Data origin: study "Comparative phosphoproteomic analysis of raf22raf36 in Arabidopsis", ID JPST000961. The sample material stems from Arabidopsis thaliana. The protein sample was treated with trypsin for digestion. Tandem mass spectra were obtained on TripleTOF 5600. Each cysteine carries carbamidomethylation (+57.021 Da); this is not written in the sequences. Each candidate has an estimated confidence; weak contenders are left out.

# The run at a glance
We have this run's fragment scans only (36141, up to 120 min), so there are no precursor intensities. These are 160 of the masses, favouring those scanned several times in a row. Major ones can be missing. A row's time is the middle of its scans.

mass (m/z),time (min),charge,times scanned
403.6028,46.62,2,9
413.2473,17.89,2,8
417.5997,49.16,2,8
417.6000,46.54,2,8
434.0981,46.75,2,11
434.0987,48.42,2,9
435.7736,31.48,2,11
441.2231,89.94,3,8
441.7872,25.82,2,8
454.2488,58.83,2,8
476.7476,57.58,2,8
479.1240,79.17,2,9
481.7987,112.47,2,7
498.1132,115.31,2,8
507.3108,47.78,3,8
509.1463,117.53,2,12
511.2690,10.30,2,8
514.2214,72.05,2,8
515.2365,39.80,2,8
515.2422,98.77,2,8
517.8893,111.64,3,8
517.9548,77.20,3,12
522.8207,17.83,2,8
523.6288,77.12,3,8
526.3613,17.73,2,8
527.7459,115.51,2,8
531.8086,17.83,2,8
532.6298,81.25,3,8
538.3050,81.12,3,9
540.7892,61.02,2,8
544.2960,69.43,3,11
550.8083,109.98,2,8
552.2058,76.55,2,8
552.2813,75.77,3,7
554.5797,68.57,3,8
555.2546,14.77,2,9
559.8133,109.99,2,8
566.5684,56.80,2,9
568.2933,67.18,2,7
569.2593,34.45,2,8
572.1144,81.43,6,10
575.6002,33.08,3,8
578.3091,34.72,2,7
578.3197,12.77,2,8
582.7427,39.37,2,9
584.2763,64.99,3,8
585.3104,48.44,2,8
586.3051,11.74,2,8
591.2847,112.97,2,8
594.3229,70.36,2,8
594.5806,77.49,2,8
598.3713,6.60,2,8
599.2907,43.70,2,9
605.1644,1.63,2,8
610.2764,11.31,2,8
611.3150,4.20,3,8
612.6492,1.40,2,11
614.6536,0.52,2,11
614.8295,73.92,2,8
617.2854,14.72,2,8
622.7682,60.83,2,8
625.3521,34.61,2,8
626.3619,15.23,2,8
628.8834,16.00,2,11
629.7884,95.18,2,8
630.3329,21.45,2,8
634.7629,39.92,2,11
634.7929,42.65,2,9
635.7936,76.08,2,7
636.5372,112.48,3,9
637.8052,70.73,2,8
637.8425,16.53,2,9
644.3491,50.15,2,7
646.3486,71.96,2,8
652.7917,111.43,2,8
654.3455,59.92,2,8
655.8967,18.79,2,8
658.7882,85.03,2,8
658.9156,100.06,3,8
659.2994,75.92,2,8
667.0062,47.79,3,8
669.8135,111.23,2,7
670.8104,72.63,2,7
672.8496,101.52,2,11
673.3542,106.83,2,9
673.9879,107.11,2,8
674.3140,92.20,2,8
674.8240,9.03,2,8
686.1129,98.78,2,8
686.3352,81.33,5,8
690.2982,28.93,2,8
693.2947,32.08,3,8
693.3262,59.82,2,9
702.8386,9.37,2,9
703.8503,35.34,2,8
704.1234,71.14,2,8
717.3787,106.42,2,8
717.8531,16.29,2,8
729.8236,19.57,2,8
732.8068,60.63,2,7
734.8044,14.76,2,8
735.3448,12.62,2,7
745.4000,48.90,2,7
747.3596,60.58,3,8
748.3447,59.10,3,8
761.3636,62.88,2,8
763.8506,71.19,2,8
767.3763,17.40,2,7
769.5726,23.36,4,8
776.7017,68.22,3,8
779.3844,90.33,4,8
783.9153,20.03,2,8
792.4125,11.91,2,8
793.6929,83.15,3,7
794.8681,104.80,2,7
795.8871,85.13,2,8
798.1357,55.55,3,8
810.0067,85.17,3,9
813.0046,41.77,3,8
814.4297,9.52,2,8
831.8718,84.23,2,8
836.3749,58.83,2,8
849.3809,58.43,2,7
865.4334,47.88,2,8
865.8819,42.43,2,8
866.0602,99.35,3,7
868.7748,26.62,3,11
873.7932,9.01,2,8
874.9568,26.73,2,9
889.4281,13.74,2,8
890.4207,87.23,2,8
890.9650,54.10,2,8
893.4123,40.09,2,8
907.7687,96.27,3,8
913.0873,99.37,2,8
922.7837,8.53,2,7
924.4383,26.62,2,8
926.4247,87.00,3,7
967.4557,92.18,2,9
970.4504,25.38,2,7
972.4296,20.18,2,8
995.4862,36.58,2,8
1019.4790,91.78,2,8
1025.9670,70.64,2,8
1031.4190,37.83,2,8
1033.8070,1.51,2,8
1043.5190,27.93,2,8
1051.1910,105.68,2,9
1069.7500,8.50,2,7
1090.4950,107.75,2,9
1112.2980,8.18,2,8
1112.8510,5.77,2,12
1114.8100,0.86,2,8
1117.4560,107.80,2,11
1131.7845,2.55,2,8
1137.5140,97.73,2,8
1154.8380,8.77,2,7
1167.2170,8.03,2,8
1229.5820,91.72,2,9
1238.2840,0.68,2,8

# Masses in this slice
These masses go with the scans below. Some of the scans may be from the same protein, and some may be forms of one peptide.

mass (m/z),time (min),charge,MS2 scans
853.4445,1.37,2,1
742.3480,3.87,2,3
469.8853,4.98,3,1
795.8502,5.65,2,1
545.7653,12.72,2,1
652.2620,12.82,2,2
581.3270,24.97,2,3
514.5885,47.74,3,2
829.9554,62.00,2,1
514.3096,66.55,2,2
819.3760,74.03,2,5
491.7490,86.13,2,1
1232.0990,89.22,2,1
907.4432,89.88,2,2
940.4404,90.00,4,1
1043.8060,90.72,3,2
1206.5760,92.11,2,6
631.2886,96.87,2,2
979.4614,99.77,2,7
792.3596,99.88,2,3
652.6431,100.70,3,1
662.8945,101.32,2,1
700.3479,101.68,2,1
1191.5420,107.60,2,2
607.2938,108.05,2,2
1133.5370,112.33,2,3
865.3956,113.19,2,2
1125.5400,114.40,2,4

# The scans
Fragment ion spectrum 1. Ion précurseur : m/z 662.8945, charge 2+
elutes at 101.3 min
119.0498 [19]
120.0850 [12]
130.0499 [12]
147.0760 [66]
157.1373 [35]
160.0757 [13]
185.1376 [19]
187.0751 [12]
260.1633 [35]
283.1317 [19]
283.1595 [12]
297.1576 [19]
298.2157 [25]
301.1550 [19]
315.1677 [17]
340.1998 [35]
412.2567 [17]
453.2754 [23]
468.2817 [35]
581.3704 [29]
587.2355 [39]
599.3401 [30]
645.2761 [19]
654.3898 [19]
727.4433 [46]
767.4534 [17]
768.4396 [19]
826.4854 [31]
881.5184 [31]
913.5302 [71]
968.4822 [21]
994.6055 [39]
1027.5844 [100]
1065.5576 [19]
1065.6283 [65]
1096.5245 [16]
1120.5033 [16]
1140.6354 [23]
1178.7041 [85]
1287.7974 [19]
Putative IDs: {"AILNSVKPELLQ": "high, 99%"}
Matched peaks: 130.0499 y(1)-NH3, 147.0760 y(1), 260.1633 y(2), 297.1576 int(LNS-H2O), 298.2157 b(3), 315.1677 int(LNS), 412.2567 b(4), 468.2817 int(KPEL), 599.3401 y(5), 654.3898 prec-NH3(2+), 727.4433 y(6), 913.5302 y(8), 1027.5844 y(9), 1065.6283 b(10), 1178.7041 b(11)

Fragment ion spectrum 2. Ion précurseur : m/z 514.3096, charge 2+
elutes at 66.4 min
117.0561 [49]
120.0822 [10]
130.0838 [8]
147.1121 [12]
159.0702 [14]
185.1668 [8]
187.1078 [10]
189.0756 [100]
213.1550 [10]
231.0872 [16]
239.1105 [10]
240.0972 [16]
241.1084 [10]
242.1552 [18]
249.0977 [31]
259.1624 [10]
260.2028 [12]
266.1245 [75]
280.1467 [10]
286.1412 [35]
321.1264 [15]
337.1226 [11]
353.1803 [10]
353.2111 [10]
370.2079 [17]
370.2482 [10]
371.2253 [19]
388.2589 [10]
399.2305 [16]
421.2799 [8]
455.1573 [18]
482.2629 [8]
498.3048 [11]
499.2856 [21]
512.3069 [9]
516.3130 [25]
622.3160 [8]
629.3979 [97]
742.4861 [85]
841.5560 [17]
Putative IDs: {"ADVILQQLK": "high, 99%"}
Matched peaks: 130.0838 y(1)-NH3, 147.1121 y(1), 286.1412 b(3), 370.2079 int(LQQ), 370.2482 y(3)-H2O, 371.2253 y(3)-NH3, 388.2589 y(3), 399.2305 b(4), 421.2799 y(7)(2+), 498.3048 y(4)-H2O, 499.2856 y(4)-NH3, 512.3069 b(5), 516.3130 y(4), 629.3979 y(5), 742.4861 y(6), 841.5560 y(7)

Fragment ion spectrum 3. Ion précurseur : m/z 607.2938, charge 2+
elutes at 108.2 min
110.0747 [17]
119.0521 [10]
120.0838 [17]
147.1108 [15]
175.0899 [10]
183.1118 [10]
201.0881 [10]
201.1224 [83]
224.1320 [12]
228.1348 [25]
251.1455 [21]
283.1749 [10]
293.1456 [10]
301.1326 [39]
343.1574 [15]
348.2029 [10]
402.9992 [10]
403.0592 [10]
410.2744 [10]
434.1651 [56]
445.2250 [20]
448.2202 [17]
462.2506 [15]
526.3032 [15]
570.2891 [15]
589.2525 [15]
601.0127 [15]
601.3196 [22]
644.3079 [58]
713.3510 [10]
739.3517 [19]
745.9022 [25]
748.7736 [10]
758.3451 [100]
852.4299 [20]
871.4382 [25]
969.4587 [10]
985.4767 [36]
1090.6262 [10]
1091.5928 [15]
Putative IDs: {"DLNINPLHYD": "high, 99%"}
Matched peaks: 201.1224 a(2), 228.1348 int(LN), 301.1326 int(HY), 343.1574 b(3), 348.2029 int(PLH), 434.1651 y(3), 570.2891 b(5), 644.3079 y(5), 758.3451 y(6), 871.4382 y(7), 985.4767 y(8)

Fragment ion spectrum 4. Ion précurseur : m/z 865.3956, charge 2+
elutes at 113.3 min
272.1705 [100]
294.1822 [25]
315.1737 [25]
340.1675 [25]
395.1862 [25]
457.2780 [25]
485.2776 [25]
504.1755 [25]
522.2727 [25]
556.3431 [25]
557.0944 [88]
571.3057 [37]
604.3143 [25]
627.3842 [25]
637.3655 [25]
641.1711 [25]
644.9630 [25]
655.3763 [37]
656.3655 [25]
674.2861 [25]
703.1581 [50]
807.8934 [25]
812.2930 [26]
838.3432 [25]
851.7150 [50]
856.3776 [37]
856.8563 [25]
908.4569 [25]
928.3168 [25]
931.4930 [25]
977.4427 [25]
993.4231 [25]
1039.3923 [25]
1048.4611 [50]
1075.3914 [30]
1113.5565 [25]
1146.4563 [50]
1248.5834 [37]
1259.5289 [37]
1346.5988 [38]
Putative IDs: {"VGGGLSLAFEDASSS[+79.9663]PR": "medium, 75%", "VGGGLSLAFEDAS[+79.9663]SSPR": "very low, 10%", "VGGGLSLAFEDASS[+79.9663]SPR": "very low, 5%"}
Same sequence; the site is what is uncertain.
Matched peaks, assuming the first: 272.1705 y(2), 627.3842 a(8), 637.3655 b(8)-H2O, 655.3763 b(8), 856.3776 prec-H2O(2+), 931.4930 b(10), 977.4427 y(9)-H3PO4, 1048.4611 y(10)-H3PO4, 1075.3914 y(9), 1146.4563 y(10), 1248.5834 y(12)-H3PO4, 1259.5289 y(11)

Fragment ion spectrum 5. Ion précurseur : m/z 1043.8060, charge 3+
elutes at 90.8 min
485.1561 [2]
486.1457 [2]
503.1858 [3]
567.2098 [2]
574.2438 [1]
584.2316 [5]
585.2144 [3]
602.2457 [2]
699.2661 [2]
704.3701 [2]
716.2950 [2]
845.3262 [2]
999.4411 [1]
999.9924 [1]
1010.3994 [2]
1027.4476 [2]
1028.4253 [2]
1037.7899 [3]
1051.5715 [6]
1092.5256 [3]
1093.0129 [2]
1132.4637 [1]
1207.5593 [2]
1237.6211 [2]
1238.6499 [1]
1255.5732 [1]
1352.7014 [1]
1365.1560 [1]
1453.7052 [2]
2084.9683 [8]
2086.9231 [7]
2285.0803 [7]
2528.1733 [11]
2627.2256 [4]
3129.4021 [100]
Putative IDs: {"N[+0.9840]GDNTVNETVSEDQTATDGEPLHDVETIK": "medium, 75%", "NGDN[+0.9840]TVNETVSEDQTATDGEPLHDVETIK": "very low, 10%"}
Same sequence; the site is what is uncertain.
Matched peaks, assuming the first: 485.1561 b(5)-H2O, 486.1457 b(5)-NH3, 574.2438 a(6), 584.2316 b(6)-H2O, 585.2144 b(6)-NH3, 602.2457 b(6), 699.2661 b(7)-NH3, 704.3701 y(6), 716.2950 b(7), 845.3262 b(8), 1027.4476 b(10)-H2O, 1028.4253 b(10)-NH3, 1037.7899 prec-H2O(3+), 1051.5715 y(9), 1092.5256 y(20)(2+), 1132.4637 b(11), 1207.5593 y(22)(2+), 1237.6211 y(11), 1255.5732 y(23)-H2O(2+), 1453.7052 y(13), 2084.9683 y(19), 2285.0803 y(21), 2528.1733 y(23), 2627.2256 y(24), 3129.4021 prec

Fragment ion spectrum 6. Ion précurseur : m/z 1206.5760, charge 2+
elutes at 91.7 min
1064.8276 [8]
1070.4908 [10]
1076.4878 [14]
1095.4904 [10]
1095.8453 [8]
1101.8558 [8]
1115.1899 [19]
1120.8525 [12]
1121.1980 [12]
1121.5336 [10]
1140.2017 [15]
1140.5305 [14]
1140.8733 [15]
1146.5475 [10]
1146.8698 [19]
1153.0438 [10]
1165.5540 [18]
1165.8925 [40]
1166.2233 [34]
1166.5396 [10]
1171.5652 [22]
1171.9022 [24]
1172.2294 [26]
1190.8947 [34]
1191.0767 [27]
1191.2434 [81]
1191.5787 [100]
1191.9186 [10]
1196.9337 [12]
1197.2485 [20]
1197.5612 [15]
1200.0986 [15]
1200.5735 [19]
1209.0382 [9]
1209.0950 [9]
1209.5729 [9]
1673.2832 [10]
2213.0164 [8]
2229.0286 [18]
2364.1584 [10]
Putative IDs: no reliable match

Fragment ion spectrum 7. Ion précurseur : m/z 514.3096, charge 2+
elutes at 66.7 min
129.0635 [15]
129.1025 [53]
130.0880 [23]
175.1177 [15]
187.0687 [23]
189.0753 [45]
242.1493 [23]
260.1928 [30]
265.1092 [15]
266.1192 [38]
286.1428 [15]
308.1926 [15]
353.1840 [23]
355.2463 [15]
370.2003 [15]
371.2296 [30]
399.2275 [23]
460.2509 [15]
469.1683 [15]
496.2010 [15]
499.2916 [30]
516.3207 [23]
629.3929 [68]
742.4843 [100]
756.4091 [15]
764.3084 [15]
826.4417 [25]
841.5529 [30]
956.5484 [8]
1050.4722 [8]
Same precursor as scan 2 and at about the same time. The peaks in common include scan 2's b(3), b(4), y(4), y(5), y(6) and y(7).
Putative IDs: {"ADVILQQLK": "high, 99%"}
Matched peaks: 129.1025 y(1)-H2O, 130.0880 y(1)-NH3, 187.0687 b(2), 242.1493 int(LQ), 260.1928 y(2), 286.1428 b(3), 371.2296 y(3)-NH3, 399.2275 b(4), 499.2916 y(4)-NH3, 516.3207 y(4), 629.3929 y(5), 742.4843 y(6), 841.5529 y(7)

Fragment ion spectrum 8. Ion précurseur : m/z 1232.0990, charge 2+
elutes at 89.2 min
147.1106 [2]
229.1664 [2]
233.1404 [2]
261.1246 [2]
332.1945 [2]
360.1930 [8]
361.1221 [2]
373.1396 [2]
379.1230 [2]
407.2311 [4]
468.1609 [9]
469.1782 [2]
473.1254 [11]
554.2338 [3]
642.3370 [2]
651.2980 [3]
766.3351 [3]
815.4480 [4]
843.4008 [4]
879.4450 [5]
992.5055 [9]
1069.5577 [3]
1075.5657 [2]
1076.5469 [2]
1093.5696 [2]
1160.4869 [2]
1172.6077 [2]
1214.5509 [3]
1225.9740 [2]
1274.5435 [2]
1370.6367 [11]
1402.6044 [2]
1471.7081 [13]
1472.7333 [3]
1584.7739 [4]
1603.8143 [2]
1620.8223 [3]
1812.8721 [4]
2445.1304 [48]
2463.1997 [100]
Putative IDs: {"M[+15.9949]LVYQDLLTGDELLSDSFPYK": "high, 98%"}
Matched peaks: 147.1106 y(1), 261.1246 b(2), 332.1945 a(3), 360.1930 b(3), 407.2311 y(3), 766.3351 b(6), 843.4008 y(7), 879.4450 b(7), 992.5055 b(8), 1069.5577 y(9), 1075.5657 b(9)-H2O, 1076.5469 b(9)-NH3, 1093.5696 b(9), 1370.6367 y(12), 1471.7081 y(13), 1584.7739 y(14), 1603.8143 b(14)-NH3, 1620.8223 b(14), 1812.8721 y(16), 2463.1997 prec

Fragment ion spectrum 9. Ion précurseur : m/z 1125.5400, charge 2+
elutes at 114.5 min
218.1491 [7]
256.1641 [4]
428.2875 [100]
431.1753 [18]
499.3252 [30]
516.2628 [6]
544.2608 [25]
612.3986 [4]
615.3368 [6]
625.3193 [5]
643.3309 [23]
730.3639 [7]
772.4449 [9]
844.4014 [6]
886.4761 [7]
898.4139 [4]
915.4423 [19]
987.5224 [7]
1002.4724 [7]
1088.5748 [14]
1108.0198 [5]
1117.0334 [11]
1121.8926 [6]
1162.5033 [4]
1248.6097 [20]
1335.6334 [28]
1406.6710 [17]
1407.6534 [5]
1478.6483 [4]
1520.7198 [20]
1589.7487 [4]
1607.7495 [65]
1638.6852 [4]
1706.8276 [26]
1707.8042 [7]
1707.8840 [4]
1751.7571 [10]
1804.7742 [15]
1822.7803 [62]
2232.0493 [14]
Putative IDs: {"SDLDIVSNASCTTNCLAPLAK": "high, 99%"}
Matched peaks: 218.1491 y(2), 428.2875 y(4), 431.1753 b(4), 499.3252 y(5), 516.2628 a(5), 544.2608 b(5), 612.3986 y(6), 615.3368 a(6), 625.3193 b(6)-H2O, 643.3309 b(6), 730.3639 b(7), 772.4449 y(7), 844.4014 b(8), 886.4761 y(8), 898.4139 b(9)-NH3, 915.4423 b(9), 987.5224 y(9), 1002.4724 b(10), 1088.5748 y(10), 1117.0334 prec-NH3(2+), 1162.5033 b(11), 1248.6097 y(11), 1335.6334 y(12), 1406.6710 y(13), 1478.6483 b(14), 1520.7198 y(14), 1589.7487 y(15)-H2O, 1607.7495 y(15), 1638.6852 b(15), 1706.8276 y(16), 1751.7571 b(16), 1804.7742 b(17)-H2O, 1822.7803 b(17)

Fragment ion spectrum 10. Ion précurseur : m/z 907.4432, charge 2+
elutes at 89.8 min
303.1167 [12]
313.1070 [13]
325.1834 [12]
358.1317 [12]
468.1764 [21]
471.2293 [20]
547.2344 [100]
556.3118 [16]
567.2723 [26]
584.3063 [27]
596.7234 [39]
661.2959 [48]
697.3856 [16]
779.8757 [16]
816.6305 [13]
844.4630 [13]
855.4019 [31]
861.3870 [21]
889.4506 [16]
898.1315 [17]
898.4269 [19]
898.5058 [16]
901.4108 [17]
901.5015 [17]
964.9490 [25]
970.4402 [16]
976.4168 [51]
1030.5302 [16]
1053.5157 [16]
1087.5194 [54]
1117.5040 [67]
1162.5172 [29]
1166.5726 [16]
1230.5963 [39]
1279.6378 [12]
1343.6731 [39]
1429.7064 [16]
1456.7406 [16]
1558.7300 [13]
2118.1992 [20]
Putative IDs: {"DNGALLIFDEVM[+15.9949]TGFR": "fairly high, 90%"}
Matched peaks: 358.1317 b(4), 556.3118 a(6), 567.2723 b(6)-NH3, 584.3063 b(6), 697.3856 b(7), 844.4630 b(8), 855.4019 y(7), 898.4269 prec-H2O(2+), 970.4402 y(8), 1117.5040 y(9), 1230.5963 y(10), 1343.6731 y(11), 1456.7406 y(12)

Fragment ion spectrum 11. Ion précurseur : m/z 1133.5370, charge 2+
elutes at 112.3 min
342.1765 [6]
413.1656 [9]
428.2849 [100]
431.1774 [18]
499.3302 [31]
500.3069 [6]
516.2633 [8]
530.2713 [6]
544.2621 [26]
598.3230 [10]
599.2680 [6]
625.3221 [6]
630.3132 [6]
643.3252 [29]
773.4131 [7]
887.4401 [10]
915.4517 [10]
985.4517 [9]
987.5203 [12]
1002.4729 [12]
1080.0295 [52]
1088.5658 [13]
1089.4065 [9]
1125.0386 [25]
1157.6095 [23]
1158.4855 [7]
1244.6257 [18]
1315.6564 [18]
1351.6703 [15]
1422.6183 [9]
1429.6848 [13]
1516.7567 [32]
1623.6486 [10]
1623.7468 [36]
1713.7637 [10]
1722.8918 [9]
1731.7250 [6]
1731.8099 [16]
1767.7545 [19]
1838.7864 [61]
Putative IDs: unassigned

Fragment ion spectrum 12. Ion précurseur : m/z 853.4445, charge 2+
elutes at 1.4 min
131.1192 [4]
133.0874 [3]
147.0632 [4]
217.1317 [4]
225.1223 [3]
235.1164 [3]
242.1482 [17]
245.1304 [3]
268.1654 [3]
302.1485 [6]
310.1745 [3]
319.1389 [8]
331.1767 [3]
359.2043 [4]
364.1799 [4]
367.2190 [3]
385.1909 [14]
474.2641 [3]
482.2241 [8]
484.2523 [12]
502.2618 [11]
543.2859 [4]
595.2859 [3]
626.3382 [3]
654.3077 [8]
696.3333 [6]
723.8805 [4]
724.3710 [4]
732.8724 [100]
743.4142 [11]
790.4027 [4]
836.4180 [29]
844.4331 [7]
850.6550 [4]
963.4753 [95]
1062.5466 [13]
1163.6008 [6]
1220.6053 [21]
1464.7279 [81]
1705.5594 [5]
Putative IDs: {"LQPFGTVPAVVDGDYK": "high, 99%"}
Matched peaks: 217.1317 int(PF-CO), 225.1223 b(2)-NH3, 242.1482 b(2), 245.1304 int(PF), 268.1654 int(VPA), 302.1485 int(PFG), 310.1745 y(2), 482.2241 y(4), 502.2618 int(PFGTV), 543.2859 b(5), 626.3382 b(6)-H2O, 696.3333 y(6), 723.8805 y(14)-H2O(2+), 724.3710 y(14)-NH3(2+), 732.8724 y(14)(2+), 743.4142 b(7), 844.4331 prec-H2O(2+), 963.4753 y(9), 1062.5466 y(10), 1163.6008 y(11), 1220.6053 y(12), 1464.7279 y(14)

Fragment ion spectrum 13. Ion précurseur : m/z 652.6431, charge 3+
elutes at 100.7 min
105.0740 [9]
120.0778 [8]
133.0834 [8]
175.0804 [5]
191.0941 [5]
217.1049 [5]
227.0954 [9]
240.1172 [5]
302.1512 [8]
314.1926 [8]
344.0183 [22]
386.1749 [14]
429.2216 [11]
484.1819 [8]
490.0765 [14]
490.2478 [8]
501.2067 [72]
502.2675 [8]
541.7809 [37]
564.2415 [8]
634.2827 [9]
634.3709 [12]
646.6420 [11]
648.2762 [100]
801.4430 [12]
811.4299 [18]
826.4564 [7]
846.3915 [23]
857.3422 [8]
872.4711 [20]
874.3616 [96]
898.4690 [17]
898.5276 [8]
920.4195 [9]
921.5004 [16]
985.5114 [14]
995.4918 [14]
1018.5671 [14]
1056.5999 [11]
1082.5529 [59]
Putative IDs: {"RNDDFPEPSSYM[+15.9949]QLLK": "fairly high, 90%"}
Matched peaks: 386.1749 b(3), 484.1819 b(4)-NH3, 501.2067 b(4), 502.2675 int(M[+15.9949]QLL), 541.7809 y(9)(2+), 564.2415 b(10)-H2O(2+), 646.6420 prec-H2O(3+), 648.2762 b(5), 811.4299 y(6), 857.3422 b(7)-NH3, 874.3616 b(7), 898.4690 y(7), 921.5004 y(8)-CH4SO, 985.5114 y(8), 1082.5529 y(9)

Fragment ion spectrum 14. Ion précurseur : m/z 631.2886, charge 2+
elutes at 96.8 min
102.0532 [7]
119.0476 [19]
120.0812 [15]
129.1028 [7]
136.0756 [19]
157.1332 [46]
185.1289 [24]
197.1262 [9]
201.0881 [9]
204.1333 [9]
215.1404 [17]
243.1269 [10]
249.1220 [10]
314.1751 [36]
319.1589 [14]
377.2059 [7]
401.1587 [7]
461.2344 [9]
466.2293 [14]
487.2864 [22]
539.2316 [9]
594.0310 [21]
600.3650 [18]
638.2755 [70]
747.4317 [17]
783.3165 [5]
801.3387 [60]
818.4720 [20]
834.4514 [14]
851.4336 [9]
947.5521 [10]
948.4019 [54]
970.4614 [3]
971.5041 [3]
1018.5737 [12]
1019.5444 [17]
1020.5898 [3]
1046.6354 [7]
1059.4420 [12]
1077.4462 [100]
Putative IDs: {"AIEFYGDFDGK": "high, 99%"}
Matched peaks: 102.0532 imm. E, 120.0812 imm. F, 129.1028 y(1)-H2O, 136.0756 imm. Y, 157.1332 a(2), 185.1289 b(2), 204.1333 y(2), 314.1751 b(3), 319.1589 y(3), 461.2344 b(4), 466.2293 y(4), 539.2316 y(9)(2+), 638.2755 y(6), 783.3165 y(7)-H2O, 801.3387 y(7), 948.4019 y(8), 1059.4420 y(9)-H2O, 1077.4462 y(9)

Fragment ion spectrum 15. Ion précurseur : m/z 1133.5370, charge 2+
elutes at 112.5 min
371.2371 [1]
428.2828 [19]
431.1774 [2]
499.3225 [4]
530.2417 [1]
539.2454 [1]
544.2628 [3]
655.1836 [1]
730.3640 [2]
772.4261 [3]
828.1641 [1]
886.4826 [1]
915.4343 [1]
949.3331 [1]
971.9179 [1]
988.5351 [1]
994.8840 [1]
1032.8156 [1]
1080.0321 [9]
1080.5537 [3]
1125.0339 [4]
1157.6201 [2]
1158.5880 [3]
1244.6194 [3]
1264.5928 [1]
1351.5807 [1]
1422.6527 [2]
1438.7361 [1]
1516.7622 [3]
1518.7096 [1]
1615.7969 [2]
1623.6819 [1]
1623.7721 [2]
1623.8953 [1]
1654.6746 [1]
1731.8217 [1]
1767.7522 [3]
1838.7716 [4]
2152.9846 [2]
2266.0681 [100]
Putative IDs: no confident match

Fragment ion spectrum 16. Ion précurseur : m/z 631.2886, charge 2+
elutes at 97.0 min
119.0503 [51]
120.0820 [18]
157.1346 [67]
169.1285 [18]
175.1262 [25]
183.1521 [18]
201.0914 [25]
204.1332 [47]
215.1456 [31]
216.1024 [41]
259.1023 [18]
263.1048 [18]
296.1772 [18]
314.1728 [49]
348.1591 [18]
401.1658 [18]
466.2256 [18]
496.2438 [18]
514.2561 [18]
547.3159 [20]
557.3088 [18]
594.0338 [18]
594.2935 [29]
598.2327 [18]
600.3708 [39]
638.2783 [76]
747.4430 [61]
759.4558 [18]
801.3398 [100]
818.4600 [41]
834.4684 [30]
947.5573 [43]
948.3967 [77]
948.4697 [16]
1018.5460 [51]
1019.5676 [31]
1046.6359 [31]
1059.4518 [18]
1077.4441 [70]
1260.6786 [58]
The same precursor as scan 14 and at about the same time. Shared peaks include that scan's b(3), y(2), y(4), y(6), y(7), y(8) and y(9).
Putative IDs: {"AIEFYGDFDGK": "high, 99%"}
Matched peaks: 120.0820 imm. F, 157.1346 a(2), 204.1332 y(2), 314.1728 b(3), 401.1658 y(7)(2+), 466.2256 y(4), 638.2783 y(6), 801.3398 y(7), 948.3967 y(8), 1059.4518 y(9)-H2O, 1077.4441 y(9)

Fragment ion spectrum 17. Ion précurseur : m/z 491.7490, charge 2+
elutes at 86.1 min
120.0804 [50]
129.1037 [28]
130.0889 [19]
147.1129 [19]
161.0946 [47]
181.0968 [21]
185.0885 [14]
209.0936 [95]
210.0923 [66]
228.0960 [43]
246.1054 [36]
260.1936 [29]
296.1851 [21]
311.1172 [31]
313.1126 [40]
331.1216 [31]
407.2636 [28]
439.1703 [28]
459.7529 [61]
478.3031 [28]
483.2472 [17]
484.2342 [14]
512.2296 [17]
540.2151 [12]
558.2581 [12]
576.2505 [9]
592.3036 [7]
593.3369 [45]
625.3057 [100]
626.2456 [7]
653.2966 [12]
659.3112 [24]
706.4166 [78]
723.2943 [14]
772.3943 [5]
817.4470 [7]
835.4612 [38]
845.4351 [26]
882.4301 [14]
Putative IDs: {"M[+15.9949]ELDAFLK": "high, 99%"}
Matched peaks: 120.0804 imm. F, 129.1037 y(1)-H2O, 147.1129 y(1), 260.1936 y(2), 407.2636 y(3), 459.7529 prec-CH4SO(2+), 478.3031 y(4), 593.3369 y(5), 706.4166 y(6), 723.2943 b(6), 817.4470 y(7)-H2O, 835.4612 y(7)

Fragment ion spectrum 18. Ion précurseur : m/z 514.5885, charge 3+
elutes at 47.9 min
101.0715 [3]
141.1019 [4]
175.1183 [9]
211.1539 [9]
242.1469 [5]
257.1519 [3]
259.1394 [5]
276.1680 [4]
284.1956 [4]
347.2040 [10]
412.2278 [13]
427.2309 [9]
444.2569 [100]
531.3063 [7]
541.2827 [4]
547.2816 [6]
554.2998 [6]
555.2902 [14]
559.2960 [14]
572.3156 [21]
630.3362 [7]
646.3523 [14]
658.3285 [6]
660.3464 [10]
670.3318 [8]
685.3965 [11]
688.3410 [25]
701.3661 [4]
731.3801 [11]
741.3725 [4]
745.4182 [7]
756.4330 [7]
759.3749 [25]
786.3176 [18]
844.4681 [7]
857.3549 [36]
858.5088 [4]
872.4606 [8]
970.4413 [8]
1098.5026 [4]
Putative IDs: {"RVSS[+79.9663]FEALQPATR": "low, 50%", "RVS[+79.9663]SFEALQPATR": "low, 50%"}
Same sequence; the site is what is uncertain.
Matched peaks, assuming the first: 101.0715 imm. Q, 175.1183 y(1), 259.1394 y(2)-NH3, 276.1680 y(2), 347.2040 y(3), 412.2278 b(4)-H3PO4, 427.2309 y(4)-NH3, 444.2569 y(4), 554.2998 y(5)-H2O, 555.2902 y(5)-NH3, 559.2960 b(5)-H3PO4, 572.3156 y(5), 685.3965 y(6), 688.3410 b(6)-H3PO4, 756.4330 y(7), 759.3749 b(7)-H3PO4, 786.3176 b(6), 857.3549 b(7), 872.4606 b(8)-H3PO4, 970.4413 b(8), 1098.5026 b(9)

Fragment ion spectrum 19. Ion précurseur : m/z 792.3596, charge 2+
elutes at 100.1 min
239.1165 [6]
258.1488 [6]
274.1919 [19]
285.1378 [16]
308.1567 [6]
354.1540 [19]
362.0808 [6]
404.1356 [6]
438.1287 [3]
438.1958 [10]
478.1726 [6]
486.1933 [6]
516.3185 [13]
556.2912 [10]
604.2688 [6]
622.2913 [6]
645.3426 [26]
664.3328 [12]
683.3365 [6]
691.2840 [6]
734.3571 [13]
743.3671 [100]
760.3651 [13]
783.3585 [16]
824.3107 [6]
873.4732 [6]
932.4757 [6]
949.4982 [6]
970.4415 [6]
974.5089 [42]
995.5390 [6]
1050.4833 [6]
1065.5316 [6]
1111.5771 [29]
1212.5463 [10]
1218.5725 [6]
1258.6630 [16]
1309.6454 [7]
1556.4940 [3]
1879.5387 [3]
Putative IDs: {"SAS[+79.9663]FHTLDELEVR": "low, 60%", "S[+79.9663]ASFHTLDELEVR": "very low, 35%"}
Same sequence; the site is what is uncertain.
Matched peaks, assuming the first: 239.1165 int(HT), 274.1919 y(2), 285.1378 int(FH), 516.3185 y(4), 556.2912 y(9)(2+), 664.3328 y(11)-H3PO4(2+), 743.3671 prec-H3PO4(2+), 783.3585 prec-H2O(2+), 873.4732 y(7), 970.4415 b(9)-H3PO4, 974.5089 y(8), 1111.5771 y(9), 1212.5463 b(11)-H3PO4, 1258.6630 y(10)

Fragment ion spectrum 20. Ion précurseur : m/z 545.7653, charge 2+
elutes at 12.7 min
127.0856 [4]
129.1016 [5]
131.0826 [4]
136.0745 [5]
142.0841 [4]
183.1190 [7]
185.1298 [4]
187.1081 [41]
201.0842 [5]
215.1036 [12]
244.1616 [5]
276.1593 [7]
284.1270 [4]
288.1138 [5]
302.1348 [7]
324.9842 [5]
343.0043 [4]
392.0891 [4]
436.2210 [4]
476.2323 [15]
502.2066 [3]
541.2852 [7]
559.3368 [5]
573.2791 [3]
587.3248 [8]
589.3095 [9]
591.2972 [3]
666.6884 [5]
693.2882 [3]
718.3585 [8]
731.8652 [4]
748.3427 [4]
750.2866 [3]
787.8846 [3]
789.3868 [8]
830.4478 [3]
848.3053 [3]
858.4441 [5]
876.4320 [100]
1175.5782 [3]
Putative IDs: {"DVSAEIAEEK": "high, 99%"}
Matched peaks: 129.1016 y(1)-H2O, 187.1081 a(2), 201.0842 int(AE), 215.1036 b(2), 276.1593 y(2), 284.1270 b(3)-H2O, 302.1348 b(3), 476.2323 y(4), 502.2066 b(5), 589.3095 y(5), 718.3585 y(6), 789.3868 y(7), 876.4320 y(8)

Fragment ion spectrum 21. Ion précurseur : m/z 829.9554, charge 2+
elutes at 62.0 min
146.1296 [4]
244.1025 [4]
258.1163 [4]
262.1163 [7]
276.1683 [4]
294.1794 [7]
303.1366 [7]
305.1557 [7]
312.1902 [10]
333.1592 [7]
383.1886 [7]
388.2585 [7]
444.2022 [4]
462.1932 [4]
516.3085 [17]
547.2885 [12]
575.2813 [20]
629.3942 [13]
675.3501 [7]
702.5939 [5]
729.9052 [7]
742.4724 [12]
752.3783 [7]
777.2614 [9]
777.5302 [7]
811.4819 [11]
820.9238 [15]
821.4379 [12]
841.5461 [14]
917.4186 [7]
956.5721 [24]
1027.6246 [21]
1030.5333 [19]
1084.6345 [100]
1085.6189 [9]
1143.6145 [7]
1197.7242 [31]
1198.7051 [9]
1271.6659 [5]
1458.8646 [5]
Relative to scan 2, the neutral mass is about 631.29 Da heavier. Shared peaks include that scan's y(3), y(4), y(5), y(6) and y(7). Shifted by that mass: scan 2's b(3) to 917.4186 (b(10) here), b(4) to 1030.5333 (b(11) here), b(5) to 1143.6145 (b(12) here).
Putative IDs: {"AEGGFLGADVILQQLK": "high, 99%"}
Matched peaks: 262.1163 int(GGF), 388.2585 y(3), 462.1932 b(5), 516.3085 y(4), 547.2885 a(6), 575.2813 b(6), 629.3942 y(5), 729.9052 y(14)(2+), 742.4724 y(6), 821.4379 prec-NH3(2+), 841.5461 y(7), 917.4186 b(10), 956.5721 y(8), 1027.6246 y(9), 1030.5333 b(11), 1084.6345 y(10), 1143.6145 b(12), 1197.7242 y(11), 1271.6659 b(13)

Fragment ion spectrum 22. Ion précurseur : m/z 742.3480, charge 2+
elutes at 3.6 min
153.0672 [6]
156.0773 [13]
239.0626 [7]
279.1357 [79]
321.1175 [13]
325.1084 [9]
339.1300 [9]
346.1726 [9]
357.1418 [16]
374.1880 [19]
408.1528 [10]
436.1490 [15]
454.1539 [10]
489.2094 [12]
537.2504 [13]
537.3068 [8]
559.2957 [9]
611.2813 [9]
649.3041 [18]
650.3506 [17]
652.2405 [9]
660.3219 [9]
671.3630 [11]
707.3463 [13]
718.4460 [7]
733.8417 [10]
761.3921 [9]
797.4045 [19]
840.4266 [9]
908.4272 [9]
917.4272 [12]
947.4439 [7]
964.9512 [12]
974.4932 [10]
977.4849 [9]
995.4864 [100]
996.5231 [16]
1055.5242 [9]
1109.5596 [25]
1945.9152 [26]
Putative IDs: {"EGSTNPTFLYFAH": "high, 99%"}
Matched peaks: 156.0773 y(1), 357.1418 b(4)-H2O, 374.1880 y(3), 537.2504 y(4), 649.3041 y(11)(2+), 733.8417 prec-NH3(2+), 797.4045 y(6), 947.4439 b(9), 977.4849 y(8)-H2O, 995.4864 y(8), 1109.5596 y(9)

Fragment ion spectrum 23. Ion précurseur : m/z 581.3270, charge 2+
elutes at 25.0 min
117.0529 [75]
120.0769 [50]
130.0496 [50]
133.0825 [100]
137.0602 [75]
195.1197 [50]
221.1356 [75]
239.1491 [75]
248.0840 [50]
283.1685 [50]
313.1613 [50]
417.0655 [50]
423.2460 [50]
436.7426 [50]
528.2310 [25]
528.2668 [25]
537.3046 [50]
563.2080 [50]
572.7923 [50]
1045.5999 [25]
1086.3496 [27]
Putative IDs: unassigned

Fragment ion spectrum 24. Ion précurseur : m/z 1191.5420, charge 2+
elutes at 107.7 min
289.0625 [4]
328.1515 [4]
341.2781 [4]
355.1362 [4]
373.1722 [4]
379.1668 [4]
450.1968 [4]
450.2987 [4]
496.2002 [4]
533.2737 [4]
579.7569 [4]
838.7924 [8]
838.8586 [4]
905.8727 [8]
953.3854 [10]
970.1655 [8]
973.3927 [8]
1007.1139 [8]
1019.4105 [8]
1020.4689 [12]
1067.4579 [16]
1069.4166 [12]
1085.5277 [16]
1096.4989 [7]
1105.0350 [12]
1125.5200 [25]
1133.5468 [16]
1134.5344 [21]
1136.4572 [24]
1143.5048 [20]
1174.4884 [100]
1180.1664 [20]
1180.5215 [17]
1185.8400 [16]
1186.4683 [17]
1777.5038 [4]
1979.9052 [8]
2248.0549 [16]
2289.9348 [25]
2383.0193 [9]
Putative IDs: unidentified

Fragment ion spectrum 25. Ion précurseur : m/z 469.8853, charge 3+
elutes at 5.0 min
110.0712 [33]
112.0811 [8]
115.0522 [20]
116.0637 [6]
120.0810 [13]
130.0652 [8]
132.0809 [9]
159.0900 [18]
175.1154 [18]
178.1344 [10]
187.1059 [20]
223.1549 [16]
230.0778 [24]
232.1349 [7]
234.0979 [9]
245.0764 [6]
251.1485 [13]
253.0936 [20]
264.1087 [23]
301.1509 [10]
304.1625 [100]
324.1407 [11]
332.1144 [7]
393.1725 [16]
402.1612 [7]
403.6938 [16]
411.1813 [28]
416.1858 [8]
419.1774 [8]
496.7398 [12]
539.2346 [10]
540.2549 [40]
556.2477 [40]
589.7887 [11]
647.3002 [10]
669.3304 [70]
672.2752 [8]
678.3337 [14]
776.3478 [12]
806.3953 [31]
Putative IDs: {"GGDVSWHIHDER": "high, 99%"}
Matched peaks: 110.0712 imm. H, 115.0522 b(2), 159.0900 imm. W, 223.1549 int(HI-CO), 230.0778 b(3), 245.0764 int(DE), 251.1485 int(HI), 253.0936 int(HD), 304.1625 y(2), 402.1612 y(3)-NH3, 403.6938 y(6)(2+), 411.1813 int(SWH), 416.1858 b(5), 496.7398 y(7)(2+), 540.2549 y(8)(2+), 556.2477 y(4), 589.7887 y(9)(2+), 647.3002 y(10)(2+), 669.3304 y(5), 806.3953 y(6)

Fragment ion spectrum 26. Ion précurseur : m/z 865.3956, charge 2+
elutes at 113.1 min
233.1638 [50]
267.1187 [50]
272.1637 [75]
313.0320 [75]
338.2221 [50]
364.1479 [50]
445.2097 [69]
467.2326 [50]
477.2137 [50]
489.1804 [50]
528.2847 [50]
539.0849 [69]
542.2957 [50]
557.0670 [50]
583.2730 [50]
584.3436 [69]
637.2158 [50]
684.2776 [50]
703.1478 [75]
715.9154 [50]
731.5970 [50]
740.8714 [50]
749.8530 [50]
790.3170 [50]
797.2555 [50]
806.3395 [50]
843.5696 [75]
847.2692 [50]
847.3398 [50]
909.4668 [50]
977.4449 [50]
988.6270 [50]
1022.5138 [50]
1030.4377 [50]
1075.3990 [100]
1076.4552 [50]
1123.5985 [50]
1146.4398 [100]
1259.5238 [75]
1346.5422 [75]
Putative IDs: {"VGGGLSLAFEDASSS[+79.9663]PR": "medium, 75%", "VGGGLSLAFEDASS[+79.9663]SPR": "very low, 10%", "VGGGLSLAFEDAS[+79.9663]SSPR": "very low, 5%"}
Same sequence; the site is what is uncertain.
Matched peaks, assuming the first: 584.3436 b(7), 684.2776 y(6), 977.4449 y(9)-H3PO4, 1075.3990 y(9), 1146.4398 y(10), 1259.5238 y(11), 1346.5422 y(12)

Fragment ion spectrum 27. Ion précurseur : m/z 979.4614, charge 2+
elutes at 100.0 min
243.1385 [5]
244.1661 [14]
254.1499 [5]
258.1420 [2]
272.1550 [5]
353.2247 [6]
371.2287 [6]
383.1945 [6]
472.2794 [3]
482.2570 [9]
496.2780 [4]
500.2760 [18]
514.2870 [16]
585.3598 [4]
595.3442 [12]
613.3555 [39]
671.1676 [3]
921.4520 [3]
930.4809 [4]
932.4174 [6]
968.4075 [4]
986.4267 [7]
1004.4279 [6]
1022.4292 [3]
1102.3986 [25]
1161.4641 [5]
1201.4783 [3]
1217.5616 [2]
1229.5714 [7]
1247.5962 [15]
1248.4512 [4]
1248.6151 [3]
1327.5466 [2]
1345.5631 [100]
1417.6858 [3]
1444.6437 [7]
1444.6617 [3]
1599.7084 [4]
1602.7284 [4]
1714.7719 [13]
Putative IDs: {"LELSAVPSSYSS[+79.9663]GQLDPK": "very low, 35%", "LELSAVPSSYS[+79.9663]SGQLDPK": "very low, 35%", "LELSAVPSS[+79.9663]YSSGQLDPK": "very low, 20%", "LELSAVPS[+79.9663]SYSSGQLDPK": "very low, 5%"}
Same sequence; the site is what is uncertain.
Matched peaks, assuming the first: 243.1385 b(2), 244.1661 y(2), 371.2287 int(LSAV), 472.2794 y(4), 496.2780 b(5)-H2O, 514.2870 b(5), 585.3598 a(6), 595.3442 b(6)-H2O, 613.3555 b(6), 930.4809 prec-H3PO4(2+), 1161.4641 y(10), 1247.5962 y(12)-H3PO4, 1327.5466 y(12)-H2O, 1345.5631 y(12), 1417.6858 y(14)-H3PO4, 1444.6437 y(13), 1599.7084 b(15), 1602.7284 y(15), 1714.7719 b(16)

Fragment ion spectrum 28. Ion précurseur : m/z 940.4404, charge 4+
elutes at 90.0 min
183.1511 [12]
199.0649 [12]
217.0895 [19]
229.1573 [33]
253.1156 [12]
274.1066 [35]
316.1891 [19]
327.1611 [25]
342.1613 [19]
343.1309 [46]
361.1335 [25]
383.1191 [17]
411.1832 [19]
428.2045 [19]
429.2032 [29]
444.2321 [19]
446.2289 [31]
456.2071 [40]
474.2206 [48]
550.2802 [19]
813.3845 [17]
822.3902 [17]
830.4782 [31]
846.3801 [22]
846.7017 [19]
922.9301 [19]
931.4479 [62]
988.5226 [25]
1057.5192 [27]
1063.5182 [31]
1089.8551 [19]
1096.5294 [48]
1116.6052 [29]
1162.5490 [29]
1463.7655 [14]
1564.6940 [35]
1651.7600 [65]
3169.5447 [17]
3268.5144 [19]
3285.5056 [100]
Putative IDs: {"SGESLPQTSDLGNHSNTTTGGSS[+79.9663]PLHQSAAGISLVDR": "very low, 25%", "SGESLPQTSDLGNHSNTTTGGS[+79.9663]SPLHQSAAGISLVDR": "very low, 10%", "SGESLPQTS[+79.9663]DLGNHSNTTTGGSSPLHQSAAGISLVDR": "very low, 5%", "SGESLPQTSDLGNHS[+79.9663]NTTTGGSSPLHQSAAGISLVDR": "very low, 5%"}
Same sequence; the site is what is uncertain.
Matched peaks, assuming the first: 274.1066 b(3), 343.1309 b(4)-H2O, 361.1335 b(4), 446.2289 a(5), 456.2071 b(5)-H2O, 474.2206 b(5), 550.2802 y(11)-NH3(2+), 830.4782 y(8), 988.5226 y(10), 1116.6052 y(11), 1162.5490 y(34)(3+), 3268.5144 y(32)-NH3, 3285.5056 y(32)

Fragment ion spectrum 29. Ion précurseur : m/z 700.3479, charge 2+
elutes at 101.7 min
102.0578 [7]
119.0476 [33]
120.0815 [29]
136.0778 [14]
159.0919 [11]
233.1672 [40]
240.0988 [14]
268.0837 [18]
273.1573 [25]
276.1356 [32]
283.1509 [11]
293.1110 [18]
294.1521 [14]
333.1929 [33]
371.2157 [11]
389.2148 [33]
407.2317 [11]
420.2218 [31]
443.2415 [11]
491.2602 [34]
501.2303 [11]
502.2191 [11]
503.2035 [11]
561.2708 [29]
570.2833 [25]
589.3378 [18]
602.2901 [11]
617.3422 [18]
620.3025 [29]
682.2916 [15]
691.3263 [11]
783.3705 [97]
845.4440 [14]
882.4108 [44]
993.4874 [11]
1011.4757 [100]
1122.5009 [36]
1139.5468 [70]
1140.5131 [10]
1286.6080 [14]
Putative IDs: {"IFQEVYEASWK": "high, 99%"}
Matched peaks: 120.0815 imm. F, 136.0778 imm. Y, 159.0919 imm. W, 233.1672 a(2), 276.1356 int(FQ), 293.1110 int(YE), 333.1929 y(2), 389.2148 b(3), 420.2218 y(3), 491.2602 y(4), 501.2303 b(4)-NH3, 561.2708 y(9)-H2O(2+), 570.2833 y(9)(2+), 602.2901 y(5)-H2O, 620.3025 y(5), 783.3705 y(6), 993.4874 y(8)-H2O, 1011.4757 y(8), 1122.5009 y(9)-NH3, 1139.5468 y(9), 1286.6080 y(10)

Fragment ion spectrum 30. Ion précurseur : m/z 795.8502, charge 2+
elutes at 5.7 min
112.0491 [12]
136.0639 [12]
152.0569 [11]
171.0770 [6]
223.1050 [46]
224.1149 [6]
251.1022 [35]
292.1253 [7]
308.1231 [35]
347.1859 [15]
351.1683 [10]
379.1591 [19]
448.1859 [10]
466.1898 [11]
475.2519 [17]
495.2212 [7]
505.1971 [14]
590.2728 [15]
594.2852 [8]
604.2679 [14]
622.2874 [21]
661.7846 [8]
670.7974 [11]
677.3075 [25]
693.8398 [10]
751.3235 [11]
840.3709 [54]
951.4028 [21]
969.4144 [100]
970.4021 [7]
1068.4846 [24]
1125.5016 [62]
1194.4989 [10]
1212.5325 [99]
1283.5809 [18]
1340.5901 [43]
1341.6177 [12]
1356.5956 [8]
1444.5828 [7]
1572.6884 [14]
Putative IDs: {"SYGASGVEYSDQAEK": "high, 99%"}
Matched peaks: 223.1050 a(2), 251.1022 b(2), 308.1231 b(3), 379.1591 b(4), 448.1859 b(5)-H2O, 466.1898 b(5), 475.2519 y(4), 505.1971 b(6)-H2O, 590.2728 y(5), 594.2852 a(7), 604.2679 b(7)-H2O, 622.2874 b(7), 670.7974 y(13)(2+), 677.3075 y(6), 751.3235 b(8), 840.3709 y(7), 951.4028 y(8)-H2O, 969.4144 y(8), 1068.4846 y(9), 1125.5016 y(10), 1212.5325 y(11), 1283.5809 y(12), 1340.5901 y(13), 1444.5828 b(14)

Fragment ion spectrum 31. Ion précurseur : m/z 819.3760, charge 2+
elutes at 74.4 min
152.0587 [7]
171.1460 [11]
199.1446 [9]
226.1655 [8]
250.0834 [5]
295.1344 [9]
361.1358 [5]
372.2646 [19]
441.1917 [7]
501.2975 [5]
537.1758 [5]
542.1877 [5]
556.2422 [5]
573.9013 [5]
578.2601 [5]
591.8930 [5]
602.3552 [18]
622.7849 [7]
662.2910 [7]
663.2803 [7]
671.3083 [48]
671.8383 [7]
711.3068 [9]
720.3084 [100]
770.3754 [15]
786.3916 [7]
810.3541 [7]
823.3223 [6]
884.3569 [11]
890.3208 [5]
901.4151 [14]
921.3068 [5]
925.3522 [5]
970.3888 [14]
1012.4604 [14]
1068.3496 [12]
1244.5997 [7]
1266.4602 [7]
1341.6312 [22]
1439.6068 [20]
Putative IDs: {"VVPTNQDS[+79.9663]DTEPKK": "fairly high, 95%"}
Matched peaks: 171.1460 a(2), 199.1446 b(2), 372.2646 y(3), 501.2975 y(4), 602.3552 y(5), 622.7849 y(11)-H3PO4(2+), 671.3083 y(12)-H3PO4(2+), 711.3068 y(12)-H2O(2+), 720.3084 y(12)(2+), 770.3754 prec-H3PO4(2+), 786.3916 y(7)-H3PO4, 901.4151 y(8)-H3PO4, 1244.5997 y(11)-H3PO4, 1341.6312 y(12)-H3PO4, 1439.6068 y(12)

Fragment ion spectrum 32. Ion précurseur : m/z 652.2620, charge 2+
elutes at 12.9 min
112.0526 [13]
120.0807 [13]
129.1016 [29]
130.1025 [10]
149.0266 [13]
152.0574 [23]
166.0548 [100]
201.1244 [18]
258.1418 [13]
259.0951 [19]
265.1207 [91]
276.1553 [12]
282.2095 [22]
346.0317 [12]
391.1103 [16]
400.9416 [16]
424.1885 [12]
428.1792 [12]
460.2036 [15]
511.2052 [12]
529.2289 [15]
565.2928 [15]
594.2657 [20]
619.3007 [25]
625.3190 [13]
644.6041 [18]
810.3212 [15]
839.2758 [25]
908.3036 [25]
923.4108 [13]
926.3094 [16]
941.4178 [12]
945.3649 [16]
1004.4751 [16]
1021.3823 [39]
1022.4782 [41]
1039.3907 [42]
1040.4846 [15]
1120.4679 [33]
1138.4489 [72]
Putative IDs: {"DDKTS[+79.9663]PDSIVM[+15.9949]": "high, 98%"}
Matched peaks: 166.0548 y(1), 201.1244 y(2)-CH4SO, 265.1207 y(2), 460.2036 b(4), 511.2052 b(9)-H2O(2+), 529.2289 b(5)-H3PO4, 839.2758 b(7), 908.3036 b(8)-H2O, 926.3094 b(8), 941.4178 b(9)-H3PO4, 945.3649 y(8), 1021.3823 b(9)-H2O, 1039.3907 b(9), 1040.4846 b(10)-H3PO4, 1120.4679 b(10)-H2O, 1138.4489 b(10)

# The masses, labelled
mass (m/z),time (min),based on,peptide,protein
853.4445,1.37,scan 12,LQPFGTVPAVVDGDYK,GSTF9
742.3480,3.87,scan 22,EGSTNPTFLYFAH,TCTP1
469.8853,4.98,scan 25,GGDVSWHIHDER,GDCST
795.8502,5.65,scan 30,SYGASGVEYSDQAEK,THFS
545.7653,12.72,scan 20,DVSAEIAEEK,Neurofilament protein-like protein (F4J9K9)
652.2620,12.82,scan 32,DDKTS[+79.9663]PDSIVM[+15.9949],Similarity to heat shock protein (Q9FND5)
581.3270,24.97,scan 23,unknown,-
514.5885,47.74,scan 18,RVSS[+79.9663]FEALQPATR (site uncertain),Uncharacterized protein (A0A654EU67)
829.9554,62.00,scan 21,AEGGFLGADVILQQLK,GDCST
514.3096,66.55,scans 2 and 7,ADVILQQLK,GDCST
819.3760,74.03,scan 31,VVPTNQDS[+79.9663]DTEPKK,Neurofilament protein-like protein (F4J9K9)
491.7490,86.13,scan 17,M[+15.9949]ELDAFLK,ATPA
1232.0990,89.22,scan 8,M[+15.9949]LVYQDLLTGDELLSDSFPYK,TCTP1 (or a close relative)
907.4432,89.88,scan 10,DNGALLIFDEVM[+15.9949]TGFR,GSA2
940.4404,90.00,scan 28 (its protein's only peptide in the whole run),SGESLPQTSDLGNHSNTTTGGSS[+79.9663]PLHQSAAGISLVDR (only a guess),"KRR-R motif-containing protein 1 (A0A7G2F802), if the peptide is right (rests on one peptide)"
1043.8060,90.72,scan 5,N[+0.9840]GDNTVNETVSEDQTATDGEPLHDVETIK (site uncertain),Similarity to heat shock protein (Q9FND5)
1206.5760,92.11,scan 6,unknown,-
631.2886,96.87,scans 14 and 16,AIEFYGDFDGK,PRXIIF
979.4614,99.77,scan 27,LELSAVPSSYSS[+79.9663]GQLDPK (site uncertain),glucose-6-phosphate 1-epimerase (A0A178UC08)
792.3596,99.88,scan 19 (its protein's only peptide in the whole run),SAS[+79.9663]FHTLDELEVR (site uncertain),Putative peptide transporter protein (Q8VZN7) (rests on one peptide)
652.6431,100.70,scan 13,RNDDFPEPSSYM[+15.9949]QLLK,hypothetical protein (A0A7G2EQP0)
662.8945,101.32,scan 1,AILNSVKPELLQ,ATPA
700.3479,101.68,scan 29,IFQEVYEASWK,CICDH
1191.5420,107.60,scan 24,unknown,-
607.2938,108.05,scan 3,DLNINPLHYD,THFS
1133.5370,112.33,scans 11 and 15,unknown,-
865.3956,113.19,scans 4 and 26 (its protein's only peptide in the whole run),VGGGLSLAFEDASSS[+79.9663]PR (site uncertain),S40-5 (rests on one peptide)
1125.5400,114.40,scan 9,SDLDIVSNASCTTNCLAPLAK,GAPC2 (or a close relative)

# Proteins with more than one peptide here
- Scans 1 and 17: 2 peptides of ATP synthase subunit alpha, mitochondrial (ATPA, P92549). These scans cover residues 470-481 and 493-500 of its 507 residues.
- Scans 2, 7, 21 and 25: 3 peptides of Aminomethyltransferase, mitochondrial (GDCST, O65396). These scans cover residues 170-181 and 303-318 of its 408 residues.
- Scans 3 and 30: 2 peptides of Formate--tetrahydrofolate ligase (THFS, Q9SPK5). These scans cover residues 35-44 and 532-546 of its 634 residues.
- Scans 5 and 32: 2 peptides of Similarity to heat shock protein (Q9FND5). These scans cover residues 239-267 and 2848-2858 of its 2910 residues.
- Scans 8 and 22: 2 peptides of Translationally-controlled tumor protein 1 (TCTP1, P31265). These scans cover residues 1-21 and 149-161 of its 168 residues. 1 of the peptides could also come from a close relative.
- Scans 20 and 31: 2 peptides of Neurofilament protein-like protein (At3g05900, F4J9K9). These scans cover residues 223-232 and 493-506 of its 673 residues.